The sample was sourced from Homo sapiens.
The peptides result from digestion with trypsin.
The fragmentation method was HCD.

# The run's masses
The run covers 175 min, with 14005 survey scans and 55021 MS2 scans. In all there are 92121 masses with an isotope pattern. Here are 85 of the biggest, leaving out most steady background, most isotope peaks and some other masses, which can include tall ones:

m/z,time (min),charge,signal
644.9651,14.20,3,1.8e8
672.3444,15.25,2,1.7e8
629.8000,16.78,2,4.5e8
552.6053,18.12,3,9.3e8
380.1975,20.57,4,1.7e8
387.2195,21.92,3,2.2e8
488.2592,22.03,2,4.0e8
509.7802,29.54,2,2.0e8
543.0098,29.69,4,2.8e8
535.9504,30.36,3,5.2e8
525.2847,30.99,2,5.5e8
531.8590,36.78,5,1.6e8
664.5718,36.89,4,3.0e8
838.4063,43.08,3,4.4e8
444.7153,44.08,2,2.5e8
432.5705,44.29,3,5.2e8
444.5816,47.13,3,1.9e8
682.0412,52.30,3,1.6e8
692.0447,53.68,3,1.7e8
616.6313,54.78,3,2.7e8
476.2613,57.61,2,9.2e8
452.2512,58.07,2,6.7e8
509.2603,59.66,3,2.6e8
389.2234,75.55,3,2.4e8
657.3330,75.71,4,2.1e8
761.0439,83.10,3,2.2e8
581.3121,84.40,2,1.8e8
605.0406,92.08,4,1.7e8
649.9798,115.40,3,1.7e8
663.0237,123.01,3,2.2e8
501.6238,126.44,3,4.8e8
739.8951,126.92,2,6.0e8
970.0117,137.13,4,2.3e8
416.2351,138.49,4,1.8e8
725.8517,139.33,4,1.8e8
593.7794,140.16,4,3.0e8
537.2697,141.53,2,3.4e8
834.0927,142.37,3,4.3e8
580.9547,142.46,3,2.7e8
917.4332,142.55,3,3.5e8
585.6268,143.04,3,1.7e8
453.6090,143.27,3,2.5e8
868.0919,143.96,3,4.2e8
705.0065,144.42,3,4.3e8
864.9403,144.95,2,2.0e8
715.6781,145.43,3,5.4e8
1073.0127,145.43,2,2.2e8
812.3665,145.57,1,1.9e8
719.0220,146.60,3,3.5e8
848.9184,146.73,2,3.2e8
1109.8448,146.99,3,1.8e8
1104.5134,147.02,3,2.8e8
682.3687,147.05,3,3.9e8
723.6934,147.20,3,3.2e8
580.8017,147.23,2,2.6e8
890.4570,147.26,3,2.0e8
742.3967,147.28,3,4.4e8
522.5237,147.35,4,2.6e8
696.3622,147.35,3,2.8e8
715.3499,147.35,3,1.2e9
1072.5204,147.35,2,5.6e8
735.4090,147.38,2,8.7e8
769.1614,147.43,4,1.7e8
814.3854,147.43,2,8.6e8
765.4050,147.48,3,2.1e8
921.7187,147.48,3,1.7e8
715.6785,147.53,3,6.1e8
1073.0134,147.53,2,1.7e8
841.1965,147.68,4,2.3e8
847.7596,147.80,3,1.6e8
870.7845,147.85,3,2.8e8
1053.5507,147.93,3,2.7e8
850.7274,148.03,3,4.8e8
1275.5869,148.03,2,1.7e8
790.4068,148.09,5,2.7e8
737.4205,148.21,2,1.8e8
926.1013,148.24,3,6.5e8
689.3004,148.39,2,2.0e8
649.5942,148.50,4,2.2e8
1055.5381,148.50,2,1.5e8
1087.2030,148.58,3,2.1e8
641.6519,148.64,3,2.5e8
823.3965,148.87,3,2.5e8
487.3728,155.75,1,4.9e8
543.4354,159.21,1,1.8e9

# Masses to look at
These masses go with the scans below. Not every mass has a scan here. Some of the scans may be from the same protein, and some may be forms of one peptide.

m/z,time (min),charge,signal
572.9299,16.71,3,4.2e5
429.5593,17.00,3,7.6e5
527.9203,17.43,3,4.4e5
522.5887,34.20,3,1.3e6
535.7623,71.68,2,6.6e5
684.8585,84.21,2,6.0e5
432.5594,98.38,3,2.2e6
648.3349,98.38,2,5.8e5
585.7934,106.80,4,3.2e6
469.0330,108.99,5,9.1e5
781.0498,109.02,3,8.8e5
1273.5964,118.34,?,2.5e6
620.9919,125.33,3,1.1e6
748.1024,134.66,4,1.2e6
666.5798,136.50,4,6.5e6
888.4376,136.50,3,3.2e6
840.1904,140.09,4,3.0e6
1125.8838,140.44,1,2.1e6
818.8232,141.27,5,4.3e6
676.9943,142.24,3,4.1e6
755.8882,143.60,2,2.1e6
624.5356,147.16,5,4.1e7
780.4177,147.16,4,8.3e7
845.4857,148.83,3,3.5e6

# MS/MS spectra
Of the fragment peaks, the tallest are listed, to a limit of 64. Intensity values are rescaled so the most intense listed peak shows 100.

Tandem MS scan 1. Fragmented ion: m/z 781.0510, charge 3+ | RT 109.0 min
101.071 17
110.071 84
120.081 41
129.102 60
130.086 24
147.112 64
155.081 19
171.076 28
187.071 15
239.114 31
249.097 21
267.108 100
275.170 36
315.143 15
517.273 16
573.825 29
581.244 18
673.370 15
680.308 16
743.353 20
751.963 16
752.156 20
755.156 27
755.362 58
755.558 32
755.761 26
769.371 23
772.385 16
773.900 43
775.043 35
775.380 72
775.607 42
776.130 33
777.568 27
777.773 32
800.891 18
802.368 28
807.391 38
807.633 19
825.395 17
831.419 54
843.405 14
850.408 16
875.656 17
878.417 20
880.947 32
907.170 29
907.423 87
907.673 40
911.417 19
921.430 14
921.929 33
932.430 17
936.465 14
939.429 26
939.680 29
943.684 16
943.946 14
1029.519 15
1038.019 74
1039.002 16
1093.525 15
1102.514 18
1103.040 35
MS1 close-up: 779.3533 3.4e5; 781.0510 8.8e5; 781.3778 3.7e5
First choice: HEWQVN(+0.98)GLDDIKDRSTLGEK
Estimated probability: 0.90
Assigned peaks: b2 = 267.108; H immonium = 110.071; y18 2+ = 1038.019; precursor-NH3 3+ = 775.380; y1 = 147.112; y1-H2O = 129.102; y15 2+ = 831.419; y14 2+ = 773.900; precursor-H2O 3+ = 775.043; y16 2+ = 880.947; a2 = 239.114; y10 2+ = 573.825; b16-H2O 2+ = 939.429; y1-NH3 = 130.086; b2-H2O = 249.097; b4 = 581.244; Q immonium = 101.071; b5 = 680.308; y18-NH3 2+ = 1029.519; y19-H2O 2+ = 1093.525; y17-NH3 2+ = 936.465

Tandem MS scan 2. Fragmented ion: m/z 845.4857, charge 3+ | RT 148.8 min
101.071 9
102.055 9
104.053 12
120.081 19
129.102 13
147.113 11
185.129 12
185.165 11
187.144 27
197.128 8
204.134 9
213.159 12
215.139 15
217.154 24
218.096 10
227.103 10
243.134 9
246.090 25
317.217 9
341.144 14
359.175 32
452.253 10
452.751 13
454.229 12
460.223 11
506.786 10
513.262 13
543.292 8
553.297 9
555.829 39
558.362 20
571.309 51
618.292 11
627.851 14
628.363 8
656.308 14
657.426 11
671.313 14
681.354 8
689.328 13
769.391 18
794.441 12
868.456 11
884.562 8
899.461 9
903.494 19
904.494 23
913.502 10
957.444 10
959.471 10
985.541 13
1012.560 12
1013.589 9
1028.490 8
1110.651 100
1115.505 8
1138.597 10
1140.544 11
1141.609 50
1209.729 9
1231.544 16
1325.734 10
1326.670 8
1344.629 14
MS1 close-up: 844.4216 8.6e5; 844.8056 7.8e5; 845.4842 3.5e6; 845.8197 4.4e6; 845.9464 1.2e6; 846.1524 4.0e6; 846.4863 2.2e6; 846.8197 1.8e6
First choice: LAAESAKELVEIAVPENLVGAILGK
Estimated probability: 0.99
Assigned peaks: y11 = 1110.651; b11 2+ = 571.309; b11 = 1141.609; y11 2+ = 555.829; y6 = 558.362; int EL-CO = 215.139; int PEN = 341.144; b12 2+ = 627.851; y1-H2O = 129.102; int LV = 213.159; b2 = 185.129; b5-H2O = 454.229; b10 = 1012.560; y7 = 657.426; y1 = 147.113; int LV-CO = 185.165; int PE = 227.103; b13 = 1325.734; b10 2+ = 506.786; b9 = 913.502; y12 = 1209.729; y2 = 204.134; int EL = 243.134; y3 = 317.217; y10 = 1013.589; E immonium = 102.055; int PENLV = 553.297; y9 = 884.562; int VP = 197.128

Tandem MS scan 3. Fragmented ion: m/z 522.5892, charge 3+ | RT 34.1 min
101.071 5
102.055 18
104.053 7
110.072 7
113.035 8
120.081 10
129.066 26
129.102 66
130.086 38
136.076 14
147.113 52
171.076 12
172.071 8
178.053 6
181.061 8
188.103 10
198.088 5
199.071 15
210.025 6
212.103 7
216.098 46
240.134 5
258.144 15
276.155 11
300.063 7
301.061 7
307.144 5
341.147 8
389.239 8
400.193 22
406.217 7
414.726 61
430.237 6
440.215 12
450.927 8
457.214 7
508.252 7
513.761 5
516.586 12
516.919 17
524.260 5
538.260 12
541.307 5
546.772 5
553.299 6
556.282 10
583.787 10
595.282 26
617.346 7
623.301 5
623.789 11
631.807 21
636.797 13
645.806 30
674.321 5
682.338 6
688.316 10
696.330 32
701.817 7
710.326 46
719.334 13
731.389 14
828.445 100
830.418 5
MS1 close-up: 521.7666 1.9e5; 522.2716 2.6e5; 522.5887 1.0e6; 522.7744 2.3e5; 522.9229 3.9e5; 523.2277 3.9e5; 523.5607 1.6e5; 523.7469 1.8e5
First choice: RGADGVMRTMNTEK
Estimated probability: 0.99
Assigned peaks: y1-H2O = 129.102; y1 = 147.113; b13 2+ = 710.326; y1-NH3 = 130.086; y13-H2O 2+ = 696.330; b12 2+ = 645.806; b11 2+ = 595.282; b4 = 400.193; E immonium = 102.055; precursor-NH3 3+ = 516.919; y2-H2O = 258.144; b12-H2O 2+ = 636.797; precursor-H2O 3+ = 516.586; b10 2+ = 538.260; y2 = 276.155; y10 2+ = 583.787; b6 = 556.282; b5 = 457.214; M immonium = 104.053; b13-NH3 2+ = 701.817

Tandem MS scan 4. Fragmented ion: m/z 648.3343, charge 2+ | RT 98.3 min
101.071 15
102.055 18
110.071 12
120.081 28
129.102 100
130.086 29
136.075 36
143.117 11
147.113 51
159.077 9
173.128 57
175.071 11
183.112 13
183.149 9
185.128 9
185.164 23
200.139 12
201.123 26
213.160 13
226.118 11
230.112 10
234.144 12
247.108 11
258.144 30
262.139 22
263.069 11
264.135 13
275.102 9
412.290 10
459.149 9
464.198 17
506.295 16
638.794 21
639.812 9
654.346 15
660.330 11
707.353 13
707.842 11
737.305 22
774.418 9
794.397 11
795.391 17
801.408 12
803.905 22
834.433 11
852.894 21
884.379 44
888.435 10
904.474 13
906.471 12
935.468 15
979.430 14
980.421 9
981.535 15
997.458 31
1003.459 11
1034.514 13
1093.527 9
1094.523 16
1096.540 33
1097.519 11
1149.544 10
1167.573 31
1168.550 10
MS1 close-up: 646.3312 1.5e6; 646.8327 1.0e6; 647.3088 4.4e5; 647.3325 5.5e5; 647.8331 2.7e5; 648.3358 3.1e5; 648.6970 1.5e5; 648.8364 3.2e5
First choice: KAVLFC(+57.02)LSDDK
Estimated probability: 0.99
Assigned peaks: y1-H2O = 129.102; y1 = 147.113; y7 = 884.379; y9 = 1096.540; y8 = 997.458; y10 = 1167.573; y1-NH3 = 130.086; F immonium = 120.081; y2 = 262.139; y6 = 737.305; y4 = 464.198; b9 = 1034.514; b2-NH3 = 183.112; b2 = 200.139; b4 = 412.290; b10 = 1149.544; precursor-NH3 2+ = 639.812; y8-NH3 = 980.421

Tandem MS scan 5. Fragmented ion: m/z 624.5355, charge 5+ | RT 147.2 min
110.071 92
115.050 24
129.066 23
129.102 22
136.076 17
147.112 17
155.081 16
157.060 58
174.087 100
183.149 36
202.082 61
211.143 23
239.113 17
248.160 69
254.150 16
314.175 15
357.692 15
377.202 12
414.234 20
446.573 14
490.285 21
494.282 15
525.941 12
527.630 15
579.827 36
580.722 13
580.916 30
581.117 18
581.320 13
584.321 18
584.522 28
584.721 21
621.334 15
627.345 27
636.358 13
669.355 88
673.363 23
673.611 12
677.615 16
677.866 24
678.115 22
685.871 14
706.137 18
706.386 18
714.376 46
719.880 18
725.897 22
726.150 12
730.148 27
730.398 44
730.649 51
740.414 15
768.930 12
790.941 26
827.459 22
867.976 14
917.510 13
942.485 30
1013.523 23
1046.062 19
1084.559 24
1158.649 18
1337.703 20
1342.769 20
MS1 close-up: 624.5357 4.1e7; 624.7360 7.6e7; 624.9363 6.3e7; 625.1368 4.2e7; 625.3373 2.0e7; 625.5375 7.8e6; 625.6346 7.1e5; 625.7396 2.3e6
First choice: NSPLVSRLTLYDIAHTPGVAADLSHIETK
Estimated probability: 0.99
Assigned peaks: a2 = 174.087; H immonium = 110.071; y13 2+ = 669.355; y2 = 248.160; b2 = 202.082; y6 = 714.376; int PL-CO = 183.149; y8 = 942.485; y27 5+ 13C = 584.522; y5 = 627.345; y10 = 1084.559; y9 = 1013.523; int PL = 211.143; y1-H2O = 129.102; y7 = 827.459; y4 = 490.285; y27 5+ 13C2 = 584.721; y7 2+ = 414.234; y13 = 1337.703; y14 2+ = 719.880; y27 5+ = 584.321; int HT = 239.113; Y immonium = 136.076; y1 = 147.112; int PG = 155.081; int PGV = 254.150; y6 2+ = 357.692; y5 2+ = 314.175; y13 3+ = 446.573; y3 = 377.202; y15 3+ = 525.941

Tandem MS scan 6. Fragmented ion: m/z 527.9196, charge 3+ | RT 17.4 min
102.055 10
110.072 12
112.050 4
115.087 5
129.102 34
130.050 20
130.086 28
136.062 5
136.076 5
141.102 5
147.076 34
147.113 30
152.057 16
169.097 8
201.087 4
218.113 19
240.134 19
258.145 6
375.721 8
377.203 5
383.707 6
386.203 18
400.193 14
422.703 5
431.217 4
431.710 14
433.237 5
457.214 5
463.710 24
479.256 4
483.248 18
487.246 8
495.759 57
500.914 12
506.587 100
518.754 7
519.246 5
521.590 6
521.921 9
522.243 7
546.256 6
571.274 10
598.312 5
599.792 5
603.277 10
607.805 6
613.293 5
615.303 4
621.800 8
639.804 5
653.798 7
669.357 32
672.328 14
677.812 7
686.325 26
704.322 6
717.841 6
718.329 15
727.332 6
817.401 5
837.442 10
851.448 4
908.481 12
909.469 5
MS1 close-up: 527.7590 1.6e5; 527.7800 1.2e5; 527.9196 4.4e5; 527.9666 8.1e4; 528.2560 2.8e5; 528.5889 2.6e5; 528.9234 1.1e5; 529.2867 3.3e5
First choice: RGADGVM(+15.99)RTMNTEK
Estimated probability: 0.50
Next best: RGADGVMRTM(+15.99)NTEK - 0.40
These differ only in where the modification sits.
Assigned peaks (top candidate): precursor-CH4SO 3+ = 506.587; y1-H2O = 129.102; y1 = 147.113; y1-NH3 = 130.086; b13 2+ = 718.329; y7-NH3 2+ = 431.710; b4 = 400.193; b11 2+ = 603.277; E immonium = 102.055; precursor-H2O 3+ = 521.921; precursor-NH3 3+ = 522.243; b12 2+ = 653.798; b10 2+ = 546.256; y13-H2O 2+ = 704.322; y2-H2O = 258.145; b5 = 457.214; y3 = 377.203; y7-H2O 2+ = 431.217

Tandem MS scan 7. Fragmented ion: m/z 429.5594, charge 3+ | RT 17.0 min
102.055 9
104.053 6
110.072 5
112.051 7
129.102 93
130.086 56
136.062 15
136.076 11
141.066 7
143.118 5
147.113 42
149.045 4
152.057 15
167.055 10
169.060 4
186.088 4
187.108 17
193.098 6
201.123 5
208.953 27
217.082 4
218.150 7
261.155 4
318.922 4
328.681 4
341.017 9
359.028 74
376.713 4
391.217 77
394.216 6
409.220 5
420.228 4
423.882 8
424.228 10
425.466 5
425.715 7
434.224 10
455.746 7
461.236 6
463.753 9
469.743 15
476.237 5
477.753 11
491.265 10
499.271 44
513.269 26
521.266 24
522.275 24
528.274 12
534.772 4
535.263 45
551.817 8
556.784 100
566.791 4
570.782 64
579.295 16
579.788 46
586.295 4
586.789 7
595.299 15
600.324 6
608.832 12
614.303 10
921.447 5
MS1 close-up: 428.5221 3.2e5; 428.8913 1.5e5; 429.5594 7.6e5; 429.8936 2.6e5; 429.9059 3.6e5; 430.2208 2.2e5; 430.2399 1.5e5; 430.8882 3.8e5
First choice: DVRENPRAMAK
Estimated probability: 0.99
Assigned peaks: y1-H2O = 129.102; y10 3+ = 391.217; b10 2+ = 570.782; y1-NH3 = 130.086; b9 2+ = 535.263; y1 = 147.113; a2 = 187.108; b8 2+ = 469.743; y9-NH3 2+ = 528.274; b7 2+ = 434.224; E immonium = 102.055; precursor-NH3 3+ = 423.882; y2 = 218.150; b7-NH3 2+ = 425.715; M immonium = 104.053; y7 2+ = 394.216; b8-NH3 = 921.447; y2-NH3 = 201.123; y4 = 420.228; y6-NH3 2+ = 328.681

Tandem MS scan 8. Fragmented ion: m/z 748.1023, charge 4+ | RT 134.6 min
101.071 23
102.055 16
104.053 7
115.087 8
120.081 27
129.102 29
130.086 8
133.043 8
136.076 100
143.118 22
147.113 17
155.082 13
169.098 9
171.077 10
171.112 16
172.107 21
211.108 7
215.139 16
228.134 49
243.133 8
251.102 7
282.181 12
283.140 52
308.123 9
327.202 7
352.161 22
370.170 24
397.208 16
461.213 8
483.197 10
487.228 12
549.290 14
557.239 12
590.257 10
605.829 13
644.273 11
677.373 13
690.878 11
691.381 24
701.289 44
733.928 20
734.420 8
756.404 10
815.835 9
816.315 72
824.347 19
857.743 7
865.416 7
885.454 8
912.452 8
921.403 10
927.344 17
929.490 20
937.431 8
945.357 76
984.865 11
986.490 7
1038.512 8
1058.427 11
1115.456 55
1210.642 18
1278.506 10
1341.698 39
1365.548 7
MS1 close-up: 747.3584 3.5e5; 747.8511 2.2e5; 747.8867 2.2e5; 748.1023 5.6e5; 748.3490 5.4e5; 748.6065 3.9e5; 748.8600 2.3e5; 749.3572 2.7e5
First choice: LNVC(+57.02)VSKQPAIMPGQSYGLEDGSC(+57.02)SYK via the M+1 peak
Estimated probability: 0.99
Assigned peaks: Y immonium = 136.076; y8 = 945.357; y7 = 816.315; y10 = 1115.456; int PGQ = 283.140; b2 = 228.134; y6 = 701.289; b12 = 1341.698; y1-H2O = 129.102; int PGQS = 370.170; Q immonium = 101.071; int GL-CO = 143.118; b8 = 929.490; y15 2+ = 824.347; b11 = 1210.642; y1 = 147.113; y8-H2O = 927.344; E immonium = 102.055; int GL = 171.112; y3 = 397.208; int LE-CO = 215.139; b10 2+ = 549.290; b11 2+ = 605.829; int PG = 155.082; int PAI = 282.181; y4 = 557.239; b4 = 487.228; y9 = 1058.427; y5 = 644.273; y11 = 1278.506; int PGQSYG = 590.257; int SYG = 308.123; int PA = 169.098; y15-NH3 2+ = 815.835; y1-NH3 = 130.086; b8-NH3 = 912.452; int LE = 243.133; C(cam) immonium = 133.043; int SY = 251.102; y12 = 1365.548; M immonium = 104.053; b3 = 327.202; b2-NH3 = 211.108

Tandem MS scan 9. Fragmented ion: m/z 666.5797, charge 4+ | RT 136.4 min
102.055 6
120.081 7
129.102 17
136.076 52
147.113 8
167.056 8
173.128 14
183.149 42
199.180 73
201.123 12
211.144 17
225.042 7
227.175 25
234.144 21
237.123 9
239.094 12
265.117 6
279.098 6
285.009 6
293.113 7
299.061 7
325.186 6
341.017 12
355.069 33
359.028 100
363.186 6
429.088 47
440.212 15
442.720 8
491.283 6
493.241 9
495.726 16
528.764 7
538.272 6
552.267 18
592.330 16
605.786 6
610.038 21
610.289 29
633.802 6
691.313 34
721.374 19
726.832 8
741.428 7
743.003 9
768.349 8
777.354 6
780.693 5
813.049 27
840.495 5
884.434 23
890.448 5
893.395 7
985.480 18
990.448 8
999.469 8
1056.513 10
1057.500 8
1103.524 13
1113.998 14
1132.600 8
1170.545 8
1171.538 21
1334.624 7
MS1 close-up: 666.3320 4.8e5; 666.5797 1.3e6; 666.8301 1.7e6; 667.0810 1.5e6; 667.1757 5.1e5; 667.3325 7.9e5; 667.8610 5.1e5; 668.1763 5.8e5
First choice: LLPLNDC(+57.02)RYALYDATYETKESK
Estimated probability: 0.99
Assigned peaks: a2 = 199.180; Y immonium = 136.076; int LP-CO = 183.149; y20 4+ 13C = 610.289; y20 3+ = 813.049; b2 = 227.175; y7 = 884.434; y20 4+ = 610.038; y10 = 1171.538; y2 = 234.144; y6 = 721.374; y8 = 985.480; int LP = 211.144; y1-H2O = 129.102; y5 = 592.330; int PLND = 440.212; y18 2+ = 1113.998; y9 = 1056.513; y8 2+ = 493.241; int TY-CO = 237.123; y18 3+ = 743.003; y1 = 147.113; y7 2+ = 442.720; y16-H2O 2+ = 990.448; y16 2+ = 999.469; y19 2+ = 1170.545; int YE = 293.113; y9 2+ = 528.764; y11 = 1334.624; int TY = 265.117; y3 = 363.186; y4 = 491.283; int YD = 279.098; E immonium = 102.055; int PLN = 325.186; y19 3+ = 780.693; b15 2+ = 890.448

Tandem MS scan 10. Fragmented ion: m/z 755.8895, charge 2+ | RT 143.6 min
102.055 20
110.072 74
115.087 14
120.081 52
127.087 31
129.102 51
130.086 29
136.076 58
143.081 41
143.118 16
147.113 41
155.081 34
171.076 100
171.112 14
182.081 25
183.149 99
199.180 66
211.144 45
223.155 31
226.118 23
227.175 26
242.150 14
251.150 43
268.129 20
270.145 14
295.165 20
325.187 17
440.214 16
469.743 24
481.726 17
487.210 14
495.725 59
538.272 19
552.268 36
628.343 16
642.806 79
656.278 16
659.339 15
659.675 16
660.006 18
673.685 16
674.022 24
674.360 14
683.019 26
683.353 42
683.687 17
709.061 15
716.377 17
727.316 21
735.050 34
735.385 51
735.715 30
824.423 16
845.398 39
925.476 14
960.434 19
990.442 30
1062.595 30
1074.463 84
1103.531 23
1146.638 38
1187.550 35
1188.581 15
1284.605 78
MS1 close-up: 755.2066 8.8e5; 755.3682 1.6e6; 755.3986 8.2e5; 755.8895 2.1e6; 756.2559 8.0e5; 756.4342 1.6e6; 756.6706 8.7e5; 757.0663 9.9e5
First choice: LLPLNDC(+57.02)RYALY
Estimated probability: 0.99
Assigned peaks: y8 = 1074.463; y10 2+ = 642.806; y10 = 1284.605; a2 = 199.180; Y immonium = 136.076; y6 = 845.398; y9 = 1187.550; b2 = 227.175; y1 = 182.081; y2 = 295.165; int PLN = 325.187; int PLND = 440.214

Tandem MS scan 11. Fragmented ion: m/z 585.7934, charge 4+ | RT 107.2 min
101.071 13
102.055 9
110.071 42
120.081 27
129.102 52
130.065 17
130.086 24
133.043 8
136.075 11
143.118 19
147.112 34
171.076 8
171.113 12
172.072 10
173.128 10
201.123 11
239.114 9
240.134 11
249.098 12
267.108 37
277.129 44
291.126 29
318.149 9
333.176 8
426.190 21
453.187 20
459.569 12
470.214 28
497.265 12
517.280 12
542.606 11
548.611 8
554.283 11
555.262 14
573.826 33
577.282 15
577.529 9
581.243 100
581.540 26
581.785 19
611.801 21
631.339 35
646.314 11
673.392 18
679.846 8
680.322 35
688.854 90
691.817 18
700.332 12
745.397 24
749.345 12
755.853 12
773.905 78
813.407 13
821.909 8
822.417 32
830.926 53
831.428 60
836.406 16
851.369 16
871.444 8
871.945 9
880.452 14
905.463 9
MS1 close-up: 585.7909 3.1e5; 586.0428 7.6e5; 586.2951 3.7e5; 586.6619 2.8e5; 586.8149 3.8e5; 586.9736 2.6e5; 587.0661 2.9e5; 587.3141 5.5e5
Against scan 1, this peptide measures about 0.99 Da lighter. Recurring here: that scan's b2, b4, b5, y1, y10 2+ and y14 2+. Shifted by that mass, divided by the ion's charge: that scan's y15 2+ to 830.926, y16 2+ to 880.452.
First choice: HEWQVNGLDDIKDRSTLGEK
Estimated probability: 0.99
Assigned peaks: b4 = 581.243; y12 2+ = 688.854; y14 2+ = 773.905; y15 2+ 13C = 831.428; y15 2+ = 830.926; y1-H2O = 129.102; H immonium = 110.071; b2 = 267.108; y11 2+ = 631.339; b5 = 680.322; y1 = 147.112; y10 2+ = 573.826; y15-NH3 2+ = 822.417; b4 2+ = 291.126; precursor-NH3 4+ = 581.540; y1-NH3 = 130.086; y13 2+ = 745.397; b7 2+ = 426.190; b3 = 453.187; int GL-CO = 143.118; b7 = 851.369; y16 2+ = 880.452; Q immonium = 101.071; y13 3+ = 497.265; y9 2+ = 517.280; b2-H2O = 249.098; int GL = 171.113; y12 3+ = 459.569; y15 3+ = 554.283; int NG = 172.072; y16-NH3 2+ = 871.945; E immonium = 102.055; y8 = 905.463; a2 = 239.114; y3 = 333.176; y15-H2O 2+ = 821.909; y16-H2O 2+ = 871.444; y12-H2O 2+ = 679.846

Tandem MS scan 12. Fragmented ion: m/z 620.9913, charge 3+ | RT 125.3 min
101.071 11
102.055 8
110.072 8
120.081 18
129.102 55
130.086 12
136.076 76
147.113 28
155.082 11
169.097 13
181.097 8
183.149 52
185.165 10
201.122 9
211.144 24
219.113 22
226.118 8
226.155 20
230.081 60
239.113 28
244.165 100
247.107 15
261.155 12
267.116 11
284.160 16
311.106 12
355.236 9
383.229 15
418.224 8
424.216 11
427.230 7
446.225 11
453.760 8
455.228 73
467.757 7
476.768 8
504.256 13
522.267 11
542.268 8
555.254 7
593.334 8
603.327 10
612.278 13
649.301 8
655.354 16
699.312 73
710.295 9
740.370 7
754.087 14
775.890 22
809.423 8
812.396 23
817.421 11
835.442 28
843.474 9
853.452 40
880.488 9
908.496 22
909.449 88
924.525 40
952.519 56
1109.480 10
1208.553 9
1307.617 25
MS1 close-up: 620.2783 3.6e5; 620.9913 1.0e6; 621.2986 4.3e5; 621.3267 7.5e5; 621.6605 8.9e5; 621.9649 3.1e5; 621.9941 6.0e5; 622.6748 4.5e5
First choice: GAQERLPTVPLSGMYNK
Estimated probability: 0.99
Assigned peaks: y8 = 909.449; Y immonium = 136.076; y6 = 699.312; y8 2+ = 455.228; b9 = 952.519; y1-H2O = 129.102; int LP-CO = 183.149; a9 = 924.525; b8 = 853.452; b8-H2O = 835.442; y1 = 147.113; b3-H2O = 239.113; int LP = 211.144; y7 = 812.396; b6 = 655.354; y5 = 612.278; y1-NH3 = 130.086; y2 = 261.155; a2 = 101.071; y3 = 424.216; y8-H2O 2+ = 446.225; int TV = 201.122; b5 = 542.268; b9 2+ = 476.768; int PLSGMY = 649.301; E immonium = 102.055; b8-H2O 2+ = 418.224; b9-H2O 2+ = 467.757; y4 = 555.254; b8 2+ = 427.230

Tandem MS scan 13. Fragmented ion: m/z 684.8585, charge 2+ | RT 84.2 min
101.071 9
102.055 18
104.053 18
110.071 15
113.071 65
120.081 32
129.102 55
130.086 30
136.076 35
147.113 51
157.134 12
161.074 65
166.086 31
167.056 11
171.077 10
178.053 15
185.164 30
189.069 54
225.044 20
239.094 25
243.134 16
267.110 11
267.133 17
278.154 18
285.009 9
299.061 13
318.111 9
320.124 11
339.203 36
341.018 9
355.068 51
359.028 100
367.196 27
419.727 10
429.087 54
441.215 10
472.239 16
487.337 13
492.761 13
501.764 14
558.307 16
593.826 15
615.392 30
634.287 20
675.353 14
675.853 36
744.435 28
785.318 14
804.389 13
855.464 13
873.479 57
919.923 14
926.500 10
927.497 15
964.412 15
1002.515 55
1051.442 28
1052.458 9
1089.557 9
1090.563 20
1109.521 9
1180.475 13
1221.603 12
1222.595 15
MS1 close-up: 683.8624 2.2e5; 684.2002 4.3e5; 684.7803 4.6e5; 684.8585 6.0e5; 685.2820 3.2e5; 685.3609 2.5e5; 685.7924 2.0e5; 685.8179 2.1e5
First choice: (-17.03)-QAALEEEQARLK
Estimated probability: 0.99
Assigned peaks: y7 = 873.479; y1-H2O = 129.102; y8 = 1002.515; y1 = 147.113; precursor-H2O 2+ = 675.853; a4 = 339.203; y5 = 615.392; y1-NH3 = 130.086; y6 = 744.435; b4 = 367.196; E immonium = 102.055; y9 2+ = 558.307; b11 = 1222.595; y10 2+ = 593.826; y8 2+ = 501.764; y4 = 487.337; y7-H2O = 855.464; y8-H2O 2+ = 492.761; b10 = 1109.521; Q immonium = 101.071

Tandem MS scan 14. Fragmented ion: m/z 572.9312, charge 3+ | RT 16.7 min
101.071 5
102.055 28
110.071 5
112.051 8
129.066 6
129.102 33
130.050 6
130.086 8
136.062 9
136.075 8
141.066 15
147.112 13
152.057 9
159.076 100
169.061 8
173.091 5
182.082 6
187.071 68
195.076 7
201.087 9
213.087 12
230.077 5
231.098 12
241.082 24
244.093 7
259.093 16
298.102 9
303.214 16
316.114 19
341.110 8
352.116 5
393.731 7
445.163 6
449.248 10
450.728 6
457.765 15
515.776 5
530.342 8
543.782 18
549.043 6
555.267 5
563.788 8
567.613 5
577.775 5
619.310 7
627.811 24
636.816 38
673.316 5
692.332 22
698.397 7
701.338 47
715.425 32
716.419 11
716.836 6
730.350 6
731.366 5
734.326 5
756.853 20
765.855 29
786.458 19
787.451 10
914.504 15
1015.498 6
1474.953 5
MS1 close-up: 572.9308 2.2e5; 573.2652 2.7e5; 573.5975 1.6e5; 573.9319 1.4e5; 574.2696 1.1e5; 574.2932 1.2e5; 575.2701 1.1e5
First choice: DAEEEGGDQAGQNIRK
Estimated probability: 0.99
Assigned peaks: a2 = 159.076; b2 = 187.071; y13 2+ = 701.338; y12 2+ = 636.816; y1-H2O = 129.102; y6 = 715.425; y14 2+ = 765.855; E immonium = 102.055; int EE-H2O = 241.082; y12-H2O 2+ = 627.811; y13-H2O 2+ = 692.332; y14-H2O 2+ = 756.853; y7 = 786.458; b3 = 316.114; y10 2+ = 543.782; int EE = 259.093; y2 = 303.214; y8 2+ = 457.765; y8 = 914.504; y1 = 147.112; int EE-CO = 231.098; y8-NH3 2+ = 449.248; int AE = 201.087; b3-H2O = 298.102; y1-NH3 = 130.086; b2-H2O = 169.061; y11-NH3 2+ = 563.788; y4 = 530.342; int DQ = 244.093; y6-NH3 = 698.397; y7 2+ = 393.731; int AG = 129.066; b4 = 445.163; int AE-CO = 173.091; int GGD = 230.077; Q immonium = 101.071

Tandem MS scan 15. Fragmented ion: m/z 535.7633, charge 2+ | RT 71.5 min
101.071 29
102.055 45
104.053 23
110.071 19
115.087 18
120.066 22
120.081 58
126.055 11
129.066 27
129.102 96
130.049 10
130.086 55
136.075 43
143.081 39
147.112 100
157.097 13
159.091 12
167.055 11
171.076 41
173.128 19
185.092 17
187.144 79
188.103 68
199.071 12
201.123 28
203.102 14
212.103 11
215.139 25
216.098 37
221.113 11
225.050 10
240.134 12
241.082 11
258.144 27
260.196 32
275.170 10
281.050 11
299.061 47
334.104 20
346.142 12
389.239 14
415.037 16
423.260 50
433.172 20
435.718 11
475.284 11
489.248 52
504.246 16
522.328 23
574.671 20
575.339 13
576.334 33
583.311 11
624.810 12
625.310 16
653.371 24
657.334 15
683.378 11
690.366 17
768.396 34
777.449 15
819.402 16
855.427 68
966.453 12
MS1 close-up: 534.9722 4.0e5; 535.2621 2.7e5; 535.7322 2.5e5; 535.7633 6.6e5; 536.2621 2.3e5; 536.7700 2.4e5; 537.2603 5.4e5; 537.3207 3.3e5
First choice: NTSDMVYLK
Estimated probability: 0.99
Assigned peaks: y1 = 147.112; y1-H2O = 129.102; y7 = 855.427; a2 = 188.103; y1-NH3 = 130.086; y3 = 423.260; Y immonium = 136.075; b2 = 216.098; y6 = 768.396; y2 = 260.196; y5 = 653.371; M immonium = 104.053; y4 = 522.328; int SDM = 334.104; int SDMV = 433.172; int DMV = 346.142; b2-NH3 = 199.071
Looks chimeric with: KC(+57.02)SLPAEEDSVLEK/3 at m/z 535.60, with y3 = 389.239; b4 = 489.248; y5 = 575.339; b6 = 657.334; y6 = 690.366; y7 = 819.402

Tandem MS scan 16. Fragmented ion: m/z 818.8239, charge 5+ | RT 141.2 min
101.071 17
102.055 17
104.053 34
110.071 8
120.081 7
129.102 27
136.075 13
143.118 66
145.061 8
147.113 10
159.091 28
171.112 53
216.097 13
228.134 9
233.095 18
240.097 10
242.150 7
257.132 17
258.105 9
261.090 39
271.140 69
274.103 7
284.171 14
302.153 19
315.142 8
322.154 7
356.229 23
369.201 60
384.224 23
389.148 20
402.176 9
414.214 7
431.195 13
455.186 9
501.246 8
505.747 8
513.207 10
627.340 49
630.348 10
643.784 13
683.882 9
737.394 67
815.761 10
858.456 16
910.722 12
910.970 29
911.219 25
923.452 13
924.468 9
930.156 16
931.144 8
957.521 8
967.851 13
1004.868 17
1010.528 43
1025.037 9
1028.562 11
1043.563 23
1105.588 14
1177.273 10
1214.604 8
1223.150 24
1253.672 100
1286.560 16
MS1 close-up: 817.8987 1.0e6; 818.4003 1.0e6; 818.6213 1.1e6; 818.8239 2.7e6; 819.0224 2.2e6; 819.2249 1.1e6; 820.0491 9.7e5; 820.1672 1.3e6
First choice: AVMEQSGAWVQLSQKPEGINLQERVVTVSGEPEQVHK via the M+2 peak
Estimated probability: 0.85
Assigned peaks: y6 = 737.394; a2 = 143.118; y6 2+ = 369.201; b2 = 171.112; y27 3+ = 1010.528; int ME = 261.090; M immonium = 104.053; W immonium = 159.091; y1-H2O = 129.102; y28 3+ = 1043.563; int MEQ = 389.148; b3 = 302.153; int ME-CO = 233.095; Q immonium = 101.071; E immonium = 102.055; y25 3+ = 930.156; y23 3+ = 858.456; y2 = 284.171; y29 3+ = 1105.588; int QS = 216.097; b4 = 431.195; y26 3+ = 967.851; y8 = 923.452; y1 = 147.113; y32 3+ = 1177.273; y22 3+ = 815.761; int SGAW = 402.176; int VQ = 228.134; y18 2+ = 1025.037; H immonium = 110.071; int SG = 145.061; int GAW = 315.142; y9 2+ = 505.747; int SGE = 274.103; int WVQ = 414.214; int QL = 242.150

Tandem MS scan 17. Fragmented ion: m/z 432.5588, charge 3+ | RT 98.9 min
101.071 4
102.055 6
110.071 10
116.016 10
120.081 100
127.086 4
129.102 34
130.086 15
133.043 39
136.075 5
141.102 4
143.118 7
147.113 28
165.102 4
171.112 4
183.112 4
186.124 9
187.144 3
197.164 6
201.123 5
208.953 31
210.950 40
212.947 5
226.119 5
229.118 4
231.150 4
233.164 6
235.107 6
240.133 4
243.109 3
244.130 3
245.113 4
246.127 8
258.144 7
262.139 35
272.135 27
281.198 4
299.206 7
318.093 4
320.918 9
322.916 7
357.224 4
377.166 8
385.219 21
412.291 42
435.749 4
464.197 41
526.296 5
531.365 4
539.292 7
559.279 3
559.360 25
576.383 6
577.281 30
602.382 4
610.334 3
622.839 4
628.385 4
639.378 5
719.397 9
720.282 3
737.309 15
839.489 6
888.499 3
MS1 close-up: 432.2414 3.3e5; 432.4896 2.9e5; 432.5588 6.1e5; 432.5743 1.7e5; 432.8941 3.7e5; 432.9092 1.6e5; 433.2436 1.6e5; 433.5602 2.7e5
Same neutral mass as scan 4, in a different charge state. The peaks in common include that scan's b4, y1, y2, y4 and y6.
First choice: KAVLFC(+57.02)LSDDK
Estimated probability: 0.99
Assigned peaks: F immonium = 120.081; b4 = 412.291; y4 = 464.197; C(cam) immonium = 133.043; y2 = 262.139; y1-H2O = 129.102; y5 = 577.281; y1 = 147.113; b5 = 559.360; y6 = 737.309; y1-NH3 = 130.086; y3 = 377.166; int AV-CO = 143.118; b3 = 299.206; int LS = 201.123; a5 = 531.365; int AV = 171.112; int SDD = 318.093; y2-NH3 = 245.113; b3-H2O 2+ = 141.102; b2-NH3 = 183.112; b3-H2O = 281.198; y2-H2O = 244.130; y6-NH3 = 720.282

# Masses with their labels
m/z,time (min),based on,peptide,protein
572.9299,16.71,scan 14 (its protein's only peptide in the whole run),DAEEEGGDQAGQNIRK,DHX38 (rests on one peptide)
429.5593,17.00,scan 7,DVRENPRAMAK,HYOU1
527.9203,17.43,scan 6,RGADGVM(+15.99)RTMNTEK (site uncertain),PICALM
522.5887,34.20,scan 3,RGADGVMRTMNTEK,PICALM
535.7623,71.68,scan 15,NTSDMVYLK,DLG3
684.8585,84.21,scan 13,(-17.03)-QAALEEEQARLK,PICALM
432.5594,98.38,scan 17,KAVLFC(+57.02)LSDDK,CFL2
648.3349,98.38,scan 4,KAVLFC(+57.02)LSDDK,CFL2
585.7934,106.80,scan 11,HEWQVNGLDDIKDRSTLGEK,CFL2
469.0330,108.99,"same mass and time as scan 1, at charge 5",HEWQVN(+0.98)GLDDIKDRSTLGEK,CFL2
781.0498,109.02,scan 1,HEWQVN(+0.98)GLDDIKDRSTLGEK,CFL2
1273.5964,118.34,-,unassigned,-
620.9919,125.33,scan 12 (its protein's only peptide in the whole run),GAQERLPTVPLSGMYNK,UBFD1 (rests on one peptide)
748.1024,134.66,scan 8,LNVC(+57.02)VSKQPAIMPGQSYGLEDGSC(+57.02)SYK via the M+1 peak,HNRNPL
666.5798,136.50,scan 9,LLPLNDC(+57.02)RYALYDATYETKESK,CFL2
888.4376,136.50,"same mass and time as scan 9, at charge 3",LLPLNDC(+57.02)RYALYDATYETKESK,CFL2
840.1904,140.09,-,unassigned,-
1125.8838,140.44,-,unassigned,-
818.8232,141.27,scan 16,AVMEQSGAWVQLSQKPEGINLQERVVTVSGEPEQVHK via the M+2 peak,NOVA2
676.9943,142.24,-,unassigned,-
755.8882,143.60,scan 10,LLPLNDC(+57.02)RYALY,CFL2
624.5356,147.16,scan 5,NSPLVSRLTLYDIAHTPGVAADLSHIETK,MDH2
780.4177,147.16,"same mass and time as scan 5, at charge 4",NSPLVSRLTLYDIAHTPGVAADLSHIETK,MDH2
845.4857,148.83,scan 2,LAAESAKELVEIAVPENLVGAILGK,NOVA2

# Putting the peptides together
- Scans 1, 4, 9, 10, 11 and 17: 4 peptides of Cofilin-2 (CFL2, Q9Y281). These scans cover residues 34-44, 74-95 and 133-152 of its 166 residues.
- Scans 2 and 16: 2 peptides of RNA-binding protein Nova-2 (NOVA2, Q9UNW9). These scans cover residues 155-191 and 400-424 of its 492 residues.
- Scans 3, 6 and 13: 2 peptides of Phosphatidylinositol-binding clathrin assembly protein (PICALM, Q13492). These scans cover residues 150-163 and 325-336 of its 652 residues.